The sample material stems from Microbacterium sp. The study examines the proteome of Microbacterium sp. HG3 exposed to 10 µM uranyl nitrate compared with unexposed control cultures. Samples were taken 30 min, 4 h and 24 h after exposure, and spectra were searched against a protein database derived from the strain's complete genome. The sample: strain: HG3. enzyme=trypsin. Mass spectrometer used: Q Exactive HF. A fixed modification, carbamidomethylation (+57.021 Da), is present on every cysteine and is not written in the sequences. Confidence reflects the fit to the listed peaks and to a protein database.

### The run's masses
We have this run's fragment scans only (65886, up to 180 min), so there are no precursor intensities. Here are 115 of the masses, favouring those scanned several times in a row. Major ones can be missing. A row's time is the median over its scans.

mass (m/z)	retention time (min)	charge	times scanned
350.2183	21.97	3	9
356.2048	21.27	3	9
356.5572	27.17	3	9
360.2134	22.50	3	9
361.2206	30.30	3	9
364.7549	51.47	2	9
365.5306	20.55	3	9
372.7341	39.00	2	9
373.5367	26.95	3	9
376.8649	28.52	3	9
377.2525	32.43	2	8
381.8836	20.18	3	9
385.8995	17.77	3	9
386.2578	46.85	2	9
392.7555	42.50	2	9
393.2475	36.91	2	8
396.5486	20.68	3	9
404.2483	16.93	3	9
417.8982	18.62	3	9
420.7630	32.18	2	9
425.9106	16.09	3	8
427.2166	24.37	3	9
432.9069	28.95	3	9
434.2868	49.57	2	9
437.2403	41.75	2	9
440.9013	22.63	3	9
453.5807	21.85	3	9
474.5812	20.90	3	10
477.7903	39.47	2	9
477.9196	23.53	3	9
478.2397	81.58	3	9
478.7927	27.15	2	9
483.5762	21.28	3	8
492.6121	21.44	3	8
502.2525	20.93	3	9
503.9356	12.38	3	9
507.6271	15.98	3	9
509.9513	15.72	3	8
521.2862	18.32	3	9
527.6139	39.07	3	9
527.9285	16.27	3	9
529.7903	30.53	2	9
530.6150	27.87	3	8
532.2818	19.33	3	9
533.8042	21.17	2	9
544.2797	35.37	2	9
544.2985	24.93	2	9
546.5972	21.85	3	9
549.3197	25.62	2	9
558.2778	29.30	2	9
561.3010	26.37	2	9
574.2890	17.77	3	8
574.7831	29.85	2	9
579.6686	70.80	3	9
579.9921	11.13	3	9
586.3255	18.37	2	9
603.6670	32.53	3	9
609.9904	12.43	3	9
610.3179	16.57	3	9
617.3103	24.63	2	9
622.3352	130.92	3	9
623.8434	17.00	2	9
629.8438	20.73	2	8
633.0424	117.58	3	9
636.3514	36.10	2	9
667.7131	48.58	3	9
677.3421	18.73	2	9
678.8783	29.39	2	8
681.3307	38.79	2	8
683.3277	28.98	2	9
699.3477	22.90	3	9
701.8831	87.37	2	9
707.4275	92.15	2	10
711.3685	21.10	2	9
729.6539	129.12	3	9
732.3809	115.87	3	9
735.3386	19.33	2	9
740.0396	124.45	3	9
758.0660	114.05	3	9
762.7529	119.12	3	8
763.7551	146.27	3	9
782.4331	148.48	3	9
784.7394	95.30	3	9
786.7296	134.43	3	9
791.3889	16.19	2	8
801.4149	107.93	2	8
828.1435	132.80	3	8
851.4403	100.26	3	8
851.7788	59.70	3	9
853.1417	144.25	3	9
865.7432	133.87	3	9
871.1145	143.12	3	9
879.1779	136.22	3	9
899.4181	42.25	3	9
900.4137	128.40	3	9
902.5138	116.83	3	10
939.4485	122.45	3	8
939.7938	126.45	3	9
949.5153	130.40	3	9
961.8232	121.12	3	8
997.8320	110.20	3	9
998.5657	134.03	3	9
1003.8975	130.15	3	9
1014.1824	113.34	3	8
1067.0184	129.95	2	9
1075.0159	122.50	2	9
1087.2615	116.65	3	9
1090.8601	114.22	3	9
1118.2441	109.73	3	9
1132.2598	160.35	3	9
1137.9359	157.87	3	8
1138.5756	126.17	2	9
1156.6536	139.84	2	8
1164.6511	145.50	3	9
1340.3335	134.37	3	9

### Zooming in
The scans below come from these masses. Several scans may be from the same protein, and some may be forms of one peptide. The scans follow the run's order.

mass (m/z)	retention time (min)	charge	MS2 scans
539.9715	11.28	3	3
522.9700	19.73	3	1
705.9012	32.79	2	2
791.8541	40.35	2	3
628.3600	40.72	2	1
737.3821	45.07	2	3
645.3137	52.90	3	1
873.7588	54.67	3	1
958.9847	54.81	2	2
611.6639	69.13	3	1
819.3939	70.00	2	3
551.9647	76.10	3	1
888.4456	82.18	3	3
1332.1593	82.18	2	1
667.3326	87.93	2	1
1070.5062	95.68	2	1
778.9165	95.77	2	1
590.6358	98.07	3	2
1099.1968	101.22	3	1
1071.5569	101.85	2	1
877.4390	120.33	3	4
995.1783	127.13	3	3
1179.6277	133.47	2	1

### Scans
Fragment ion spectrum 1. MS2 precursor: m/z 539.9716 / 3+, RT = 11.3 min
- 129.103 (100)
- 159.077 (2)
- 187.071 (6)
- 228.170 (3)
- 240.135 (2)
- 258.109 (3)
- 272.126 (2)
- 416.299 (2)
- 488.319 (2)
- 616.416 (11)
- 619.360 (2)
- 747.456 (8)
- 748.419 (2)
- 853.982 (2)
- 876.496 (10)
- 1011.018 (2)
Leading candidate: KVYPRAMGLVDAAAR
Confidence: about even
Fragment annotation: b2 = 228.170

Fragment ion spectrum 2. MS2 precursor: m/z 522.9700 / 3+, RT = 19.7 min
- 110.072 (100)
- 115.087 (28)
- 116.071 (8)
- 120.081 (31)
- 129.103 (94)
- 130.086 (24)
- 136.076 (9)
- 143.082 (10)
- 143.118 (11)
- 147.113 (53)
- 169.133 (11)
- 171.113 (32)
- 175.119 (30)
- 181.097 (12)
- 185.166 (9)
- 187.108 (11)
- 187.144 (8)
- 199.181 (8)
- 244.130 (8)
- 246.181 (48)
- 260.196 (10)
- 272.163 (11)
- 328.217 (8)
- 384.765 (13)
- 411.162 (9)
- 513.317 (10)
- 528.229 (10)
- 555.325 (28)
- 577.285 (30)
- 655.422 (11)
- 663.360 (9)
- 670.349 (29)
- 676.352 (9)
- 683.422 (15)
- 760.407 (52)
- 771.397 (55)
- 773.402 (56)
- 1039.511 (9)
Leading candidate: RDKLGLITDGTHIK
Confidence: almost certain
Fragment annotation: immonium H = 110.072; y1-H2O = 129.103; y1-NH3 = 130.086; y1 = 147.113; y2 = 260.196; DGTH internal = 411.162; b4 = 513.317; y5 = 555.325; a6 = 655.422; y6 = 670.349; b6 = 683.422; y7 = 771.397

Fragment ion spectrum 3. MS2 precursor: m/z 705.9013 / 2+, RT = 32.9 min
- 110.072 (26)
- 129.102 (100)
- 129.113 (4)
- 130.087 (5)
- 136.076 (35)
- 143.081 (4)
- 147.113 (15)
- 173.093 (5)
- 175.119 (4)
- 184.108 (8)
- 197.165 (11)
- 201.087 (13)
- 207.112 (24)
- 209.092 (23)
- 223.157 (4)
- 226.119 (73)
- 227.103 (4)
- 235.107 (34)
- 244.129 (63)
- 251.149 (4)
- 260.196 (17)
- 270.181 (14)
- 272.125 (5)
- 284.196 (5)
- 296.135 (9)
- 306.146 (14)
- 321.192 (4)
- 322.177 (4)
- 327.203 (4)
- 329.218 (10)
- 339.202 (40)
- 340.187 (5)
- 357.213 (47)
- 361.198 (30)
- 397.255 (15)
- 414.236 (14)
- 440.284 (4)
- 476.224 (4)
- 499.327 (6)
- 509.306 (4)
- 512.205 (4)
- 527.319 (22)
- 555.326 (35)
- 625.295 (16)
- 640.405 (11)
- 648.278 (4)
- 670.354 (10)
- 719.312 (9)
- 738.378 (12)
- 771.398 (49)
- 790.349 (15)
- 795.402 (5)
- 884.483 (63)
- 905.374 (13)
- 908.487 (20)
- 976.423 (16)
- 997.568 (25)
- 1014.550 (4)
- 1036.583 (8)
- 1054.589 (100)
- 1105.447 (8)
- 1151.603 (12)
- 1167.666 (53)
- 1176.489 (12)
Compared with scan 2, the neutral mass is about 156.10 Da lighter. The peaks in common include that scan's y1, y2, y5, y6 and y7. Shifted by that mass: scan 2's b4 to 357.213 (b3 here), b6 to 527.319 (b5 here).
Leading candidate: DKLGLITDGTHIK
Confidence: almost certain
Fragment annotation: immonium H = 110.072; y1-H2O = 129.102; y1-NH3 = 130.087; y1 = 147.113; HI-CO internal = 223.157; b2-H2O = 226.119; b2-NH3 = 227.103; b2 = 244.129; HI internal = 251.149; y2 = 260.196; LGL internal = 284.196; GTH internal = 296.135; a3 = 329.218; b3-H2O = 339.202; b3-NH3 = 340.187; b3 = 357.213; y3 = 397.255; b4 = 414.236; a5 = 499.327; b5-H2O = 509.306; b5 = 527.319; y5 = 555.326; b6 = 640.405; y6 = 670.354; y7 = 771.398; y8 = 884.483; y9 = 997.568; b10 = 1014.550; y10-H2O = 1036.583; y10 = 1054.589; b11 = 1151.603; y11 = 1167.666

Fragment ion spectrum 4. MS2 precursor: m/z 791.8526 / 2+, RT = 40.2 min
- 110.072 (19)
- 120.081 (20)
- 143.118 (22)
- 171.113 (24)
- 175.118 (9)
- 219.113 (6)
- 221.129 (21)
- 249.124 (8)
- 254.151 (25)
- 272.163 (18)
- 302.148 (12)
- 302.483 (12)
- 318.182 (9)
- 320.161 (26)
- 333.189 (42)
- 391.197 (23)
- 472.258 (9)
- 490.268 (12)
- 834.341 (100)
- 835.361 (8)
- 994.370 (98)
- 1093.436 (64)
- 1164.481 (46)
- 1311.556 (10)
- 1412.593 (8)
Leading candidate: VATFAVCPECDGTR
Confidence: almost certain
Fragment annotation: immonium F = 120.081; a2 = 143.118; b2 = 171.113; y1 = 175.118; FA internal = 219.113; TF-CO internal = 221.129; TF internal = 249.124; b3-H2O = 254.151; b3 = 272.163; ATF-H2O internal = 302.148; FAV internal = 318.182; ATF internal = 320.161; y3 = 333.189; ATFA internal = 391.197; b5-H2O = 472.258; b5 = 490.268; y7 = 834.341; y8 = 994.370; y9 = 1093.436; y10 = 1164.481; y11 = 1311.556; y12 = 1412.593

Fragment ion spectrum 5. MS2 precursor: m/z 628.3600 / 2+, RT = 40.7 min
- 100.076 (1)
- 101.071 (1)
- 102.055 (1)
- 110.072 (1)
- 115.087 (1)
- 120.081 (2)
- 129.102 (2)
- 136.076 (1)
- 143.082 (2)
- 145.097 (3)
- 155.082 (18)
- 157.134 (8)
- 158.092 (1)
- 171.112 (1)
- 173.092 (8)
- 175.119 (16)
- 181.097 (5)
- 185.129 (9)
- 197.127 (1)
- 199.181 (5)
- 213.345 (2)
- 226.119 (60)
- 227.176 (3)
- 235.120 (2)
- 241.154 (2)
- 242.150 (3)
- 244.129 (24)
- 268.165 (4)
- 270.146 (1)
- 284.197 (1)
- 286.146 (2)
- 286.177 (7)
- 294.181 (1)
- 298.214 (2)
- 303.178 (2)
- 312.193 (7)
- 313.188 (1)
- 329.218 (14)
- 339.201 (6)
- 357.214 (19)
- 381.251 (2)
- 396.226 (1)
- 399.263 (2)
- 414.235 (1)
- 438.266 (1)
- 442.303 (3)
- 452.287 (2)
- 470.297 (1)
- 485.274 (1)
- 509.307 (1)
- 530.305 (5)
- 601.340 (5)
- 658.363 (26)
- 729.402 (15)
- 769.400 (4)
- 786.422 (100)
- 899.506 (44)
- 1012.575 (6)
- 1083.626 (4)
Leading candidate: ATALLGAGANLQR
Confidence: almost certain
Fragment annotation: immonium Q = 101.071; a2 = 145.097; b2-H2O = 155.082; AL-CO internal = 157.134; y1-NH3 = 158.092; LG internal = 171.112; b2 = 173.092; y1 = 175.119; AL internal = 185.129; LL-CO internal = 199.181; b3-H2O = 226.119; LL internal = 227.176; LQ internal = 242.150; b3 = 244.129; TAL-H2O internal = 268.165; LLG internal = 284.197; TAL internal = 286.177; ALL internal = 298.214; y2 = 303.178; a4 = 329.218; b4-H2O = 339.201; b4 = 357.214; TALL internal = 399.263; a5 = 442.303; b5-H2O = 452.287; b5 = 470.297; b6-H2O = 509.307; y4 = 530.305; y5 = 601.340; y6 = 658.363; y7 = 729.402; y8-NH3 = 769.400; y8 = 786.422; y9 = 899.506; y11 = 1083.626

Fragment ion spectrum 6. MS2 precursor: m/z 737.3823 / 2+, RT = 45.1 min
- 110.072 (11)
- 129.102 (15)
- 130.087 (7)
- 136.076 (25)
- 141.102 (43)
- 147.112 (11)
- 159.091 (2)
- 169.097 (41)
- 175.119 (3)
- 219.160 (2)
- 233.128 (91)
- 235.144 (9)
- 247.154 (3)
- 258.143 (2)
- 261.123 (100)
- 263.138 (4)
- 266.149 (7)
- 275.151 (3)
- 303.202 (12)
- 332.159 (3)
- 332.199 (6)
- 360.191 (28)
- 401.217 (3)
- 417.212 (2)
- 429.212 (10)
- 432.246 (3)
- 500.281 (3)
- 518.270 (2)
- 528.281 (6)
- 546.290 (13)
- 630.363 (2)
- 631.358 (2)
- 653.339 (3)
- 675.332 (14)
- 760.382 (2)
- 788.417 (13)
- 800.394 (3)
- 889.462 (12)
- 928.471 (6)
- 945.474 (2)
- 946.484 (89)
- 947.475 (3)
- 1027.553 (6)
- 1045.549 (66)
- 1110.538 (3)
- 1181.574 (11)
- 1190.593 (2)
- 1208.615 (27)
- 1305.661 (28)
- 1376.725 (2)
Leading candidate: PAPYVGTLENEGVK
Confidence: almost certain
Fragment annotation: y1-H2O = 129.102; y1-NH3 = 130.087; immonium Y = 136.076; a2 = 141.102; y1 = 147.112; b2 = 169.097; PY-CO internal = 233.128; YV-CO internal = 235.144; VGT internal = 258.143; PY internal = 261.123; YV internal = 263.138; b3 = 266.149; y3 = 303.202; APY internal = 332.159; PYV internal = 360.191; a4 = 401.217; PYVG internal = 417.212; b4 = 429.212; y4 = 432.246; b5 = 528.281; y5 = 546.290; y12++ = 653.339; y6 = 675.332; y7 = 788.417; y8 = 889.462; b9 = 928.471; y9 = 946.484; y10-H2O = 1027.553; y10 = 1045.549; y11-H2O = 1190.593; y11 = 1208.615; y12 = 1305.661

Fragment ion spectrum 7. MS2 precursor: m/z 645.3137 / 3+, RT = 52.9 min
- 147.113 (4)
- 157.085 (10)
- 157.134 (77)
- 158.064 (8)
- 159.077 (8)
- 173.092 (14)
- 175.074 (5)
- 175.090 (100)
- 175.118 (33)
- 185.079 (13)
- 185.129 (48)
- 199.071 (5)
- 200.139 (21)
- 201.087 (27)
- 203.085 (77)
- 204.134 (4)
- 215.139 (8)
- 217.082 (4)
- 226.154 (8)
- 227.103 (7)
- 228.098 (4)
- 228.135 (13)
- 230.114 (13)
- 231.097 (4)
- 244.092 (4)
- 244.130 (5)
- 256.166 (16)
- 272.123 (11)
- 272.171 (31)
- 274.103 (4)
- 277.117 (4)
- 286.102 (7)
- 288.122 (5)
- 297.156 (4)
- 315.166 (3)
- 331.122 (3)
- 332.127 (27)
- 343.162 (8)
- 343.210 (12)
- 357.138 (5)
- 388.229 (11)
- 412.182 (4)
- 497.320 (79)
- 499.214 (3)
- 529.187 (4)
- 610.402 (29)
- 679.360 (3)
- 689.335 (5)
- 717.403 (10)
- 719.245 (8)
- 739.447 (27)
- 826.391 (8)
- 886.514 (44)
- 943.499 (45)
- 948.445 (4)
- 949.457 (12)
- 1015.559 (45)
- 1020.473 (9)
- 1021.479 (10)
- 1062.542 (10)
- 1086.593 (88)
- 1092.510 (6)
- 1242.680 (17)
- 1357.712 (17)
Leading candidate: MAESSADGVAEFELPKPR
Confidence: almost certain
Fragment annotation: SA internal = 159.077; AE-CO internal = 173.092; a2 = 175.090; y1 = 175.118; ES-H2O internal = 199.071; AE internal = 201.087; b2 = 203.085; ES internal = 217.082; PK internal = 226.154; GVA internal = 228.135; ADG internal = 244.092; DGV internal = 272.123; y2 = 272.171; SAD internal = 274.103; EF internal = 277.117; SADG internal = 331.122; b3 = 332.127; ADGV internal = 343.162; y4 = 497.320; y5 = 610.402; y12++ = 679.360; y6 = 739.447; y7 = 886.514; y8 = 1015.559; y9 = 1086.593; y11 = 1242.680; y12 = 1357.712
Probable second peptide in the scan: AIALETELAGHHWDNVR/3 at m/z 644.66, with b2 = 185.129; b3 = 256.166; y3 = 388.229; y5 = 689.335; y6 = 826.391; y8 = 1020.473

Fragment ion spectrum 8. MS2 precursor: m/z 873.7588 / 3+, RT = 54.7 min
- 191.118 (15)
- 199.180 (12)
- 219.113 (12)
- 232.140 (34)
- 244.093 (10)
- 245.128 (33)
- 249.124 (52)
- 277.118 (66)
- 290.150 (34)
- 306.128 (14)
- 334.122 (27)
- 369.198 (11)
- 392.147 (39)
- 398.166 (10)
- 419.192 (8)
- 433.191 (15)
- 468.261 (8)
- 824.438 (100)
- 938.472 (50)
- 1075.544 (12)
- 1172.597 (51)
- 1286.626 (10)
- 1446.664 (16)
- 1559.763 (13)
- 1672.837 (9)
Leading candidate: AAFEDGATAILLCNPHNPTGTVHGR
Confidence: highly likely
Fragment annotation: AF-CO internal = 191.118; AF internal = 219.113; y2 = 232.140; DGA internal = 244.093; FE-CO internal = 249.124; FE internal = 277.118; b3 = 290.150; y3 = 369.198; FED internal = 392.147; b4 = 419.192; y4 = 468.261; y8 = 824.438; y9 = 938.472; y10 = 1075.544; y11 = 1172.597; y12 = 1286.626; y13 = 1446.664; y14 = 1559.763; y15 = 1672.837

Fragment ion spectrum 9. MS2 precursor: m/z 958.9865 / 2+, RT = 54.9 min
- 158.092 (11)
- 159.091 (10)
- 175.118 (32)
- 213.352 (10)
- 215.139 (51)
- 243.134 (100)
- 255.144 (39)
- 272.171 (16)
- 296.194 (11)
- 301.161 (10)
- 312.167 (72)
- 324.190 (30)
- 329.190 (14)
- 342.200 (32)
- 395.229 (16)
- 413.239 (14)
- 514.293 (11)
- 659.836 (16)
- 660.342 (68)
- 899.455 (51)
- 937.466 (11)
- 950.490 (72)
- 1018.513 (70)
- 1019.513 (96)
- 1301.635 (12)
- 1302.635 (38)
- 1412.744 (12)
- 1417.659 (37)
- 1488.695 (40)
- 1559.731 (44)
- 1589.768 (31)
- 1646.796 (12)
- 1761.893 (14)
Leading candidate: ELVAADSGRPTTFGWGPR
Confidence: highly likely
Fragment annotation: y1-NH3 = 158.092; immonium W = 159.091; y1 = 175.118; a2 = 215.139; b2 = 243.134; y2-NH3 = 255.144; y2 = 272.171; SGR internal = 301.161; y3-NH3 = 312.167; b3-H2O = 324.190; y3 = 329.190; b3 = 342.200; b4-H2O = 395.229; b4 = 413.239; y12++ = 659.836; b9 = 899.455; y9 = 1018.513; y12-NH3 = 1301.635

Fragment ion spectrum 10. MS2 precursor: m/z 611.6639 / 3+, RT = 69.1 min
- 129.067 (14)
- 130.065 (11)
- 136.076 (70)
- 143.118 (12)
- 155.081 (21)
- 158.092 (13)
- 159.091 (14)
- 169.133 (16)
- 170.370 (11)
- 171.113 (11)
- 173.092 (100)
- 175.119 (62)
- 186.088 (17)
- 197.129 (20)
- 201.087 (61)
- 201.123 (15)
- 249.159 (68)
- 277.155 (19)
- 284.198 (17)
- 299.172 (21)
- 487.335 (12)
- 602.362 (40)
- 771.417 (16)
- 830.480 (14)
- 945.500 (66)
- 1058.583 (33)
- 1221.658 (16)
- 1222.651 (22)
Leading candidate: AEQGIIYIDEVDKIAR
Confidence: almost certain
Fragment annotation: immonium Y = 136.076; GI-CO internal = 143.118; y1-NH3 = 158.092; GI internal = 171.113; a2 = 173.092; y1 = 175.119; QG internal = 186.088; b2 = 201.087; IY-CO internal = 249.159; IY internal = 277.155; GII internal = 284.198; QGI internal = 299.172; y4 = 487.335; y5 = 602.362; y7 = 830.480; y8 = 945.500; y9 = 1058.583; y10 = 1221.658; y10 isotope = 1222.651

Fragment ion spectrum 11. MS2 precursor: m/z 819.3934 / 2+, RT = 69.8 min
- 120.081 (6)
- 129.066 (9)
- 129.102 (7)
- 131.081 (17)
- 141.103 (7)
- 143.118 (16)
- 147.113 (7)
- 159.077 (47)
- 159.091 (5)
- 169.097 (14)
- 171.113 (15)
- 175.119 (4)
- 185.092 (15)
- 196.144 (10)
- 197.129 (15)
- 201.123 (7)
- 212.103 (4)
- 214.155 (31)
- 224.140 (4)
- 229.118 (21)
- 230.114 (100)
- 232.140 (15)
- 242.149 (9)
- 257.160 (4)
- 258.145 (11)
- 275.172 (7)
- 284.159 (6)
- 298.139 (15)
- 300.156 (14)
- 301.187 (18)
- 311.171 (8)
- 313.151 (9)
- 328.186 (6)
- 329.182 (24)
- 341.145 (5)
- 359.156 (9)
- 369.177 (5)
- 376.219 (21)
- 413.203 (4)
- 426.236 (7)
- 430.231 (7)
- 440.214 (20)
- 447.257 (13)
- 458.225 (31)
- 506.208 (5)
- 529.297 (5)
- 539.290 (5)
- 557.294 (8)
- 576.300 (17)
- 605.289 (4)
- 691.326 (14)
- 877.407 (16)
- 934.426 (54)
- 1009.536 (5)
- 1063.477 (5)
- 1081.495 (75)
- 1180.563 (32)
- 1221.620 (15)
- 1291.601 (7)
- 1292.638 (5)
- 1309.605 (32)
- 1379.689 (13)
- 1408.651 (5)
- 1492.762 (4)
Leading candidate: SAAVEVFGWDEATQK
Confidence: almost certain
Fragment annotation: immonium F = 120.081; y1-H2O = 129.102; a2 = 131.081; AV-CO internal = 143.118; y1 = 147.113; b2 = 159.077; immonium W = 159.091; AV internal = 171.113; VE-CO internal = 201.123; b3-H2O = 212.103; VE internal = 229.118; b3 = 230.114; AAV internal = 242.149; y2-H2O = 257.160; y2-NH3 = 258.145; y2 = 275.172; AVE internal = 300.156; a4 = 301.187; b4-H2O = 311.171; VEV internal = 328.186; b4 = 329.182; y3 = 376.219; y4-NH3 = 430.231; b5-H2O = 440.214; y4 = 447.257; b5 = 458.225; a6 = 529.297; b6 = 557.294; y5 = 576.300; y6 = 691.326; y7 = 877.407; y8 = 934.426; y9-H2O = 1063.477; y9 = 1081.495; y10 = 1180.563; y11-H2O = 1291.601; y11 = 1309.605

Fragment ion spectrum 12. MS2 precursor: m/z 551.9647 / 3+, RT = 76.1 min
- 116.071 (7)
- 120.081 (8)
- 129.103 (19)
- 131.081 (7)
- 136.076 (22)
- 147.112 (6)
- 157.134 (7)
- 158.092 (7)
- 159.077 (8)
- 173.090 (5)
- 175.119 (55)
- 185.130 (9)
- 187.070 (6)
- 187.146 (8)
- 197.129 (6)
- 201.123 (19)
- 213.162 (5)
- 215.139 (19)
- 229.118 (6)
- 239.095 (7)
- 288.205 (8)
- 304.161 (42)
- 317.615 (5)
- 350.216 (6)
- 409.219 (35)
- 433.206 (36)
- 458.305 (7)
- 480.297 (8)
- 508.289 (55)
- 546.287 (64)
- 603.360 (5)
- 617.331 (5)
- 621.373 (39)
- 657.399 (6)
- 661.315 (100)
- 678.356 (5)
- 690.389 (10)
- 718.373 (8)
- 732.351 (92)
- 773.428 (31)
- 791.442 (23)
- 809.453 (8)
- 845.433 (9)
Leading candidate: SALHVLSTLADLEER
Confidence: almost certain
Fragment annotation: a2 = 131.081; AL-CO internal = 157.134; y1-NH3 = 158.092; b2 = 159.077; y1 = 175.119; AL internal = 185.130; AD internal = 187.070; TL-CO internal = 187.146; TL-H2O internal = 197.129; LS internal = 201.123; TL internal = 215.139; DL internal = 229.118; y2 = 304.161; LHV internal = 350.216; b4 = 409.219; y3 = 433.206; a5 = 480.297; b5 = 508.289; y4 = 546.287; b6-H2O = 603.360; b6 = 621.373; y5 = 661.315; b7-H2O = 690.389; y6 = 732.351; b8-H2O = 791.442; b8 = 809.453; y7 = 845.433

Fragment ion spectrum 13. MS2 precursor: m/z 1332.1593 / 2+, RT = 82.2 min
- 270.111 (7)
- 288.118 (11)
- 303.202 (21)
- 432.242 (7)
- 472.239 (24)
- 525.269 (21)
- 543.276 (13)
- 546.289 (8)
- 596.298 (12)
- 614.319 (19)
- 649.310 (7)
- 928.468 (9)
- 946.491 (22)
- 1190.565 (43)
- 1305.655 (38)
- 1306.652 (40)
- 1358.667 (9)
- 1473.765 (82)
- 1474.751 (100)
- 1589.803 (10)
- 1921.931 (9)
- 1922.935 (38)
Against scan 6, the neutral mass is about 1189.55 Da heavier. Shared peaks include that scan's y3, y4, y5, y9 and y12. Shifted by that mass: scan 6's b2 to 1358.667 (b14 here).
Leading candidate: DATLAAAKGEFDPAPYVGTLENEGVK
Confidence: highly likely
Fragment annotation: b3-H2O = 270.111; b3 = 288.118; y3 = 303.202; y4 = 432.242; b5 = 472.239; b6-H2O = 525.269; b6 = 543.276; y5 = 546.289; b7-H2O = 596.298; b7 = 614.319; b10 = 928.468; y9 = 946.491; b12 = 1190.565; y12 = 1305.655; y12 isotope = 1306.652; b14 = 1358.667; y14 = 1473.765; y18 = 1921.931

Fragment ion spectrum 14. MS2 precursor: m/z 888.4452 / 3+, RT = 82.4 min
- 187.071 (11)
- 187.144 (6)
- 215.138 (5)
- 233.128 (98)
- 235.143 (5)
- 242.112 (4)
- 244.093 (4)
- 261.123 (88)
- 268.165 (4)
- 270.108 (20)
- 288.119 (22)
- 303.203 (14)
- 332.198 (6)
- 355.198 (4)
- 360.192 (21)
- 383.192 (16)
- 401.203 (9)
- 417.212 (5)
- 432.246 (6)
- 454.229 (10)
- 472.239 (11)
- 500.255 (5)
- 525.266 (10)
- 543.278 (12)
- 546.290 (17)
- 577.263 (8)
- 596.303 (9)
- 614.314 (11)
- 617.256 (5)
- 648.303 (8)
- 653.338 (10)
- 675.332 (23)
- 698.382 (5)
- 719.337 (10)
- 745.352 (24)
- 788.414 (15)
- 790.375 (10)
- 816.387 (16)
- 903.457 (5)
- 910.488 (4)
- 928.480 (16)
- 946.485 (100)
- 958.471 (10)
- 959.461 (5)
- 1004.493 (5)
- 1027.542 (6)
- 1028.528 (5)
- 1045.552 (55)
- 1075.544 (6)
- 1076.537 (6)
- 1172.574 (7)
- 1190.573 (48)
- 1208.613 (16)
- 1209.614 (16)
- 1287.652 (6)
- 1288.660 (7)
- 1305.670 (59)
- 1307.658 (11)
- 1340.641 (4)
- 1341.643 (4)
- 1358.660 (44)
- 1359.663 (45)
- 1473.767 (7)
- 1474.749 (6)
The same neutral mass as scan 13, at another charge and at about the same time. Recurring here: scan 13's b12, b14, y3, y4, y5, y9, y12 and y14.
Leading candidate: DATLAAAKGEFDPAPYVGTLENEGVK
Confidence: almost certain
Fragment annotation: b2 = 187.071; TL-CO internal = 187.144; TL internal = 215.138; PY-CO internal = 233.128; EN internal = 244.093; PY internal = 261.123; b3-H2O = 270.108; b3 = 288.119; y3 = 303.203; PYV internal = 360.192; b4-H2O = 383.192; b4 = 401.203; PYVG internal = 417.212; y4 = 432.246; b5-H2O = 454.229; b5 = 472.239; b6-H2O = 525.266; b6 = 543.278; y5 = 546.290; b7-H2O = 596.303; b7 = 614.314; y12++ = 653.338; y6 = 675.332; y7 = 788.414; b10 = 928.480; y9 = 946.485; y10-H2O = 1027.542; y10-NH3 = 1028.528; y10 = 1045.552; b11 = 1075.544; b12 = 1190.573; y11 = 1208.613; y11 isotope = 1209.614; y12-H2O = 1287.652; y12-H2O isotope = 1288.660; y12 = 1305.670; b14-H2O = 1340.641; b14-NH3 = 1341.643; b14 = 1358.660; b14 isotope = 1359.663; y14 = 1473.767

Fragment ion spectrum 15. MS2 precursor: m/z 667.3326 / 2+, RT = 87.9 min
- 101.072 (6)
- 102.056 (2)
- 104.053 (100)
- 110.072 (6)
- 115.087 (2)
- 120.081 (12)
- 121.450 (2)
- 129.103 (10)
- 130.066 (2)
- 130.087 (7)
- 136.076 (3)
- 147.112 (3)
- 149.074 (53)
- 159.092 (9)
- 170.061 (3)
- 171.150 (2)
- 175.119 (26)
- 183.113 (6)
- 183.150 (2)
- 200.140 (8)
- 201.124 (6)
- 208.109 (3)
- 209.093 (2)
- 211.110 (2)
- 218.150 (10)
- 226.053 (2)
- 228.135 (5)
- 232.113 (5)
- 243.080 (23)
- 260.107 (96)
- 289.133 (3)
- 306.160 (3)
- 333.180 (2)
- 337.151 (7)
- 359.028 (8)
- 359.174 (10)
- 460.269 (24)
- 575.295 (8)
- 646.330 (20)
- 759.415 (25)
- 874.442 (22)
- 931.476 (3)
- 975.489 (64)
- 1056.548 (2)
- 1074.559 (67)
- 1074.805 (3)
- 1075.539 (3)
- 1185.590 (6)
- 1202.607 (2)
Leading candidate: MQVTDLADWVR
Confidence: almost certain
Fragment annotation: immonium Q = 101.072; immonium M = 104.053; immonium W = 159.092; y1 = 175.119; VT-H2O internal = 183.113; QV-CO internal = 200.140; VT internal = 201.124; QV internal = 228.135; a2 = 232.113; b2-NH3 = 243.080; b2 = 260.107; b3 = 359.174; y3 = 460.269; y4 = 575.295; y5 = 646.330; y6 = 759.415; y7 = 874.442; y8 = 975.489; y9-H2O = 1056.548; y9 = 1074.559; y10-NH3 = 1185.590; y10 = 1202.607

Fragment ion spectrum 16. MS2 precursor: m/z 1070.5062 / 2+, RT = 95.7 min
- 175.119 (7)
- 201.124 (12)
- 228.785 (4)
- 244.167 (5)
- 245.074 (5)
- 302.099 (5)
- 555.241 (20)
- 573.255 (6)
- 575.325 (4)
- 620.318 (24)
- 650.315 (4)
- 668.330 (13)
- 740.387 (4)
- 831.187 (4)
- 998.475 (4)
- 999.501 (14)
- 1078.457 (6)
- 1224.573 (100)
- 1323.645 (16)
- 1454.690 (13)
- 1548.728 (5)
Leading candidate: SLDEGAIMVPGYTADGWMVK
Confidence: highly likely
Fragment annotation: b2 = 201.124; DEG internal = 302.099; b6-H2O = 555.241; b6 = 573.255; y5 = 620.318; b7-H2O = 668.330; y11 = 1224.573; y12 = 1323.645; y13 = 1454.690

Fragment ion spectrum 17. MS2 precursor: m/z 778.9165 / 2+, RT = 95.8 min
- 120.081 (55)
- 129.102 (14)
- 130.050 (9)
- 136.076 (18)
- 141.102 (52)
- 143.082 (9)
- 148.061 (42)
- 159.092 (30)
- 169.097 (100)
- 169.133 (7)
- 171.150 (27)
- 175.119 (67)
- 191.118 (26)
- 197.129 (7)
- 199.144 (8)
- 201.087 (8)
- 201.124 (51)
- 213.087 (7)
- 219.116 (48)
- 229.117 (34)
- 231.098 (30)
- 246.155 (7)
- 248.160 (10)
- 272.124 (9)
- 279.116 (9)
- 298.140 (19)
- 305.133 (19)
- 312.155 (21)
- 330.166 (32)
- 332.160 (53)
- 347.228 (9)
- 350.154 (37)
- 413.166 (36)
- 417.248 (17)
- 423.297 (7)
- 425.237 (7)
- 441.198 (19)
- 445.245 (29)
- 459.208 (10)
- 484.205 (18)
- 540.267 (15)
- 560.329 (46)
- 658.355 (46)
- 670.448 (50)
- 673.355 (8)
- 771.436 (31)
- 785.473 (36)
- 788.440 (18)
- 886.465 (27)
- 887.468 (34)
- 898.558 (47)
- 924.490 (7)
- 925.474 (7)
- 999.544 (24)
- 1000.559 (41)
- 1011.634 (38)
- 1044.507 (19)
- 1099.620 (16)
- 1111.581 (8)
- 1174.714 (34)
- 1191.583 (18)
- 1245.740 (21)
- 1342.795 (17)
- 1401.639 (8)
Leading candidate: DITEVLDLPVSEAR
Confidence: highly likely
Fragment annotation: y1 = 175.119; a2 = 201.124; b2 = 229.117; y2 = 246.155; b3-H2O = 312.155; b3 = 330.166; DLPV internal = 425.237; b4-H2O = 441.198; b4 = 459.208; b5-H2O = 540.267; y6 = 658.355; y7 = 771.436; y8 = 886.465; y9 = 999.544

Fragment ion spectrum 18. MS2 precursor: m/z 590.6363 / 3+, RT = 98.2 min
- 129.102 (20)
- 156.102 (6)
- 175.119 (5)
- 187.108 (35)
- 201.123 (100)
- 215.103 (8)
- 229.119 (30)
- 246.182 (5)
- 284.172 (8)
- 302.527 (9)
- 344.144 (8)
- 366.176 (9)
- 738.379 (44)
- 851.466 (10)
Leading candidate: DLDLFSEVLPEDLHK
Confidence: highly likely
Fragment annotation: y1-H2O = 129.102; a2 = 201.123; b2 = 229.119; y2 = 284.172; b3 = 344.144; DLH internal = 366.176; y6 = 738.379; y7 = 851.466

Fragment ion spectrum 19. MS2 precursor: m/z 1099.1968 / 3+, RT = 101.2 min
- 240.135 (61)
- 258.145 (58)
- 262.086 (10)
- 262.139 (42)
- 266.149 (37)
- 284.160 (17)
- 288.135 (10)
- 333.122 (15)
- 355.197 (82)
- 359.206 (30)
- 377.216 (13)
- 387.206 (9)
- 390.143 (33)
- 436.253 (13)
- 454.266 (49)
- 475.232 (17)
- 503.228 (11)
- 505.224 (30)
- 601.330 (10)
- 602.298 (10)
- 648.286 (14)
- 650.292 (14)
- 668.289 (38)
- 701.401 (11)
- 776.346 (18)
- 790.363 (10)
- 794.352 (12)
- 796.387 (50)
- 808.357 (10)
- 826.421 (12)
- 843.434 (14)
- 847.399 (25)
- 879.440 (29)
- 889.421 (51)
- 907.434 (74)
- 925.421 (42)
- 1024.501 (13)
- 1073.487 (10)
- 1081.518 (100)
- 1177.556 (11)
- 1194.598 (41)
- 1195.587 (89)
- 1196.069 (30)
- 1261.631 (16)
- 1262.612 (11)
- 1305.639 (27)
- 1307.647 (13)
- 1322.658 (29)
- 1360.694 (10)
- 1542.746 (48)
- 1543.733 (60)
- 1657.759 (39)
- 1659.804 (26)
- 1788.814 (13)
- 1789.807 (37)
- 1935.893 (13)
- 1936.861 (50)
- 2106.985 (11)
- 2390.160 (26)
Leading candidate: VGTFGGM[Oxidation]QIPSVAVFMDGYQLGVEKYNEDK
Confidence: almost certain
Fragment annotation: b3-H2O = 240.135; b3 = 258.145; GGM[Oxidation] internal = 262.086; y2 = 262.139; PSV-H2O internal = 266.149; PSV internal = 284.160; GM[Oxidation]Q internal = 333.122; PSVA internal = 355.197; b4-H2O = 387.206; GGM[Oxidation]Q internal = 390.143; PSVAV internal = 454.266; y4 = 505.224; b7-CH4SO = 602.298; b7-H2O = 648.286; y5 = 668.289; b8-H2O = 776.346; b8 = 794.352; y6 = 796.387; b9-CH4SO = 843.434; a9 = 879.440; b9-H2O = 889.421; b9 = 907.434; y7 = 925.421; y8 = 1024.501; y9 = 1081.518; y10 = 1194.598; b13 = 1261.631; y11-NH3 = 1305.639; y11 = 1322.658; b14 = 1360.694; y13 = 1542.746; y14 = 1657.759; y15 = 1788.814; y16 = 1935.893

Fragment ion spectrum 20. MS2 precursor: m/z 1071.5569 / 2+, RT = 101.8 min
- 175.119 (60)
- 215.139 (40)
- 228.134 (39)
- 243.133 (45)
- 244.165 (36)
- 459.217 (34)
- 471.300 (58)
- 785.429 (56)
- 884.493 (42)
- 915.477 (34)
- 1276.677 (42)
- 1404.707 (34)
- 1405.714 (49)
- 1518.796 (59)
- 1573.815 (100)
Leading candidate: EIFSFLEEYVVGQEPAKR with an M+1 precursor
Confidence: highly likely
Fragment annotation: y1 = 175.119; a2 = 215.139; b2 = 243.133; y4 = 471.300; y7 = 785.429; y8 = 884.493; y12 = 1404.707; y12 isotope = 1405.714

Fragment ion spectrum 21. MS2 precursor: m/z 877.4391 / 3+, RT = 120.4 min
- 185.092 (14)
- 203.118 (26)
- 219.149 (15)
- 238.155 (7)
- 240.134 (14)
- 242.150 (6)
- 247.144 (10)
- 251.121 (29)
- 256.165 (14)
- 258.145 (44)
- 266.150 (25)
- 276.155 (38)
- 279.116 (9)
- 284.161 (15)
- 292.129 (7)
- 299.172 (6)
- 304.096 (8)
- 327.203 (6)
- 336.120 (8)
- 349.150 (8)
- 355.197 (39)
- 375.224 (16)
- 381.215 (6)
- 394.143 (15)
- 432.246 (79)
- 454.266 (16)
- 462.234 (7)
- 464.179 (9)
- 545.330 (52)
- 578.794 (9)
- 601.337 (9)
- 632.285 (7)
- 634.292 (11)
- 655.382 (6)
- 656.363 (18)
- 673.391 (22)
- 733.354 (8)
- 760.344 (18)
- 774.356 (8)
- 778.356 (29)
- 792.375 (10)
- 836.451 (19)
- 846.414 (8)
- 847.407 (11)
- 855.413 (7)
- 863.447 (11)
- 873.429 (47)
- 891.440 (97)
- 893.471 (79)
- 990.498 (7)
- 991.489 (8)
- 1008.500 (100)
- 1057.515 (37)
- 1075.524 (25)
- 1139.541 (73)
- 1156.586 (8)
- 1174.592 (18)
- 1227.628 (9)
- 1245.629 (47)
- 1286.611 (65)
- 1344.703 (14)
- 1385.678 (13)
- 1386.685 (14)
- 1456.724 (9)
Leading candidate: VGTFGGMQIPSVAVFMDGYQLGVEK
Confidence: almost certain
Fragment annotation: PS internal = 185.092; VF-CO internal = 219.149; b3-H2O = 240.134; QI internal = 242.150; VF internal = 247.144; FM-CO internal = 251.121; b3 = 258.145; PSV-H2O internal = 266.150; y2 = 276.155; FM internal = 279.116; PSV internal = 284.161; YQ internal = 292.129; QLG internal = 299.172; MDG internal = 304.096; DGY internal = 336.120; GYQ internal = 349.150; PSVA internal = 355.197; y3 = 375.224; FMD internal = 394.143; y4 = 432.246; PSVAV internal = 454.266; b5 = 462.234; DGYQ internal = 464.179; y5 = 545.330; PSVAVF internal = 601.337; b7-H2O = 632.285; y6-H2O = 655.382; y6-NH3 = 656.363; y6 = 673.391; b8-H2O = 760.344; b8 = 778.356; y7 = 836.451; a9 = 863.447; b9-H2O = 873.429; b9 = 891.440; y8 = 893.471; y9-H2O = 990.498; y9 = 1008.500; b11-H2O = 1057.515; b11 = 1075.524; y10 = 1139.541; b12-H2O = 1156.586; b12 = 1174.592; b13-H2O = 1227.628; b13 = 1245.629; y11 = 1286.611; b14 = 1344.703; y12 = 1385.678; y12 isotope = 1386.685; y13 = 1456.724

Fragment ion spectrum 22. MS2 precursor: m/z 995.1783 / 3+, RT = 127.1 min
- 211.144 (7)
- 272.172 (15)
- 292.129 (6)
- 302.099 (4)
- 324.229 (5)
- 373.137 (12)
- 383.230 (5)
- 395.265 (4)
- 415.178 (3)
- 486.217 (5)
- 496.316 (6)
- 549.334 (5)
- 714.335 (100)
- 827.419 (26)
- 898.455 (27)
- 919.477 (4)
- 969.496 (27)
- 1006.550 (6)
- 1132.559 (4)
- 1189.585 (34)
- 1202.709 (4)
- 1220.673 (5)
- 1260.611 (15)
Leading candidate: TAPLIAGAESITIAADDLAGYAALPCGQPR
Confidence: highly likely
Fragment annotation: PL internal = 211.144; y2 = 272.172; AGY internal = 292.129; ADD internal = 302.099; PLI internal = 324.229; AADD internal = 373.137; b4 = 383.230; APLI internal = 395.265; b5 = 496.316; b6-H2O = 549.334; y6 = 714.335; y7 = 827.419; y8 = 898.455; y9 = 969.496; b11-H2O = 1006.550; y10 = 1132.559; y11 = 1189.585; y12 = 1260.611

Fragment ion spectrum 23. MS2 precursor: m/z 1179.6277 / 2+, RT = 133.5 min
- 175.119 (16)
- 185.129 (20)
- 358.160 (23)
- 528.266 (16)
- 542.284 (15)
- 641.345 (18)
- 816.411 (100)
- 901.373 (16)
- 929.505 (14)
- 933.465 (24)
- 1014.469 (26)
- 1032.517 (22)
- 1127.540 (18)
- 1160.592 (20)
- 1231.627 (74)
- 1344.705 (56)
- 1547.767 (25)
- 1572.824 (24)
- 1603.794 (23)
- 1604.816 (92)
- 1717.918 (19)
Leading candidate: AILEDVLGPIMFEIPSAEDVAK with an M+1 precursor
Confidence: highly likely
Fragment annotation: b2 = 185.129; LED internal = 358.160; b5 = 542.284; b6 = 641.345; y8 = 816.411; y9 = 929.505; y15 = 1603.794

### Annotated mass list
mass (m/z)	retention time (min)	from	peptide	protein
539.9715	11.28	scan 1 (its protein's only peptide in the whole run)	KVYPRAMGLVDAAAR (uncertain)	DNA-directed DNA polymerase (A0AAD3X5N3), if the peptide is right (rests on one peptide)
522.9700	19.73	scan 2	RDKLGLITDGTHIK	Glucose-6-phosphate isomerase (A0AAJ5VDY1)
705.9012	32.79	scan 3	DKLGLITDGTHIK	Glucose-6-phosphate isomerase (A0AAJ5VDY1)
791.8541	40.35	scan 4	VATFAVCPECDGTR	Excinuclease ABC subunit UvrA (A0ACD4BBH0)
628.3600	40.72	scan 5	ATALLGAGANLQR	-
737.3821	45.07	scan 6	PAPYVGTLENEGVK	BMP family ABC transporter substrate-binding protein (A0ACD4B9L2)
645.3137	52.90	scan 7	MAESSADGVAEFELPKPR	clpX
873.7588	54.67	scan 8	AAFEDGATAILLCNPHNPTGTVHGR	-
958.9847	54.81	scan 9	ELVAADSGRPTTFGWGPR	Glucose-6-phosphate isomerase (A0AAJ5VDY1)
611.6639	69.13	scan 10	AEQGIIYIDEVDKIAR	clpX
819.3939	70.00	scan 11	SAAVEVFGWDEATQK	BMP family ABC transporter substrate-binding protein (A0ACD4B9L2)
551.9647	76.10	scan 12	SALHVLSTLADLEER	-
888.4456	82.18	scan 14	DATLAAAKGEFDPAPYVGTLENEGVK	BMP family ABC transporter substrate-binding protein (A0ACD4B9L2)
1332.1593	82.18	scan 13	DATLAAAKGEFDPAPYVGTLENEGVK	BMP family ABC transporter substrate-binding protein (A0ACD4B9L2)
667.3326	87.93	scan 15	MQVTDLADWVR	Excinuclease ABC subunit UvrA (A0ACD4BBH0)
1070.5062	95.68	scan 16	SLDEGAIMVPGYTADGWMVK	Excinuclease ABC subunit UvrA (A0ACD4BBH0)
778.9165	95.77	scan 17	DITEVLDLPVSEAR	Excinuclease ABC subunit UvrA (A0ACD4BBH0)
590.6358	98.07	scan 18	DLDLFSEVLPEDLHK	clpX
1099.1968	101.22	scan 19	VGTFGGM[Oxidation]QIPSVAVFMDGYQLGVEKYNEDK	BMP family ABC transporter substrate-binding protein (A0ACD4B9L2)
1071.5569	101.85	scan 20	EIFSFLEEYVVGQEPAKR with an M+1 precursor	a variant or close relative of clpX
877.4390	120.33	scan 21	VGTFGGMQIPSVAVFMDGYQLGVEK	BMP family ABC transporter substrate-binding protein (A0ACD4B9L2)
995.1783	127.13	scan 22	TAPLIAGAESITIAADDLAGYAALPCGQPR	-
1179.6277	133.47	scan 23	AILEDVLGPIMFEIPSAEDVAK with an M+1 precursor	clpX

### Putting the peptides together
- Scans 2, 3 and 9: 3 peptides of Glucose-6-phosphate isomerase (PWF71_07310, A0AAJ5VDY1, Microbacterium maritypicum). These scans cover residues 250-263 and 437-454 of its 535 residues.
- Scans 4, 15, 16 and 17: 4 peptides of Excinuclease ABC subunit UvrA (NMQ05_09100, A0ACD4BBH0, Microbacterium maritypicum). These scans cover residues 192-211, 283-296, 317-327 and 626-639 of its 785 residues.
- Scans 6, 11, 13, 14, 19 and 21: 5 peptides of BMP family ABC transporter substrate-binding protein (NMQ05_06230, A0ACD4B9L2, Microbacterium maritypicum). These scans cover residues 178-222 and 306-331 of its 373 residues.
- Scans 7, 10, 18, 20 and 23: 5 peptides of ATP-dependent Clp protease ATP-binding subunit ClpX (clpX, A0ACD4B9Y7, Microbacterium maritypicum) or of its close relatives.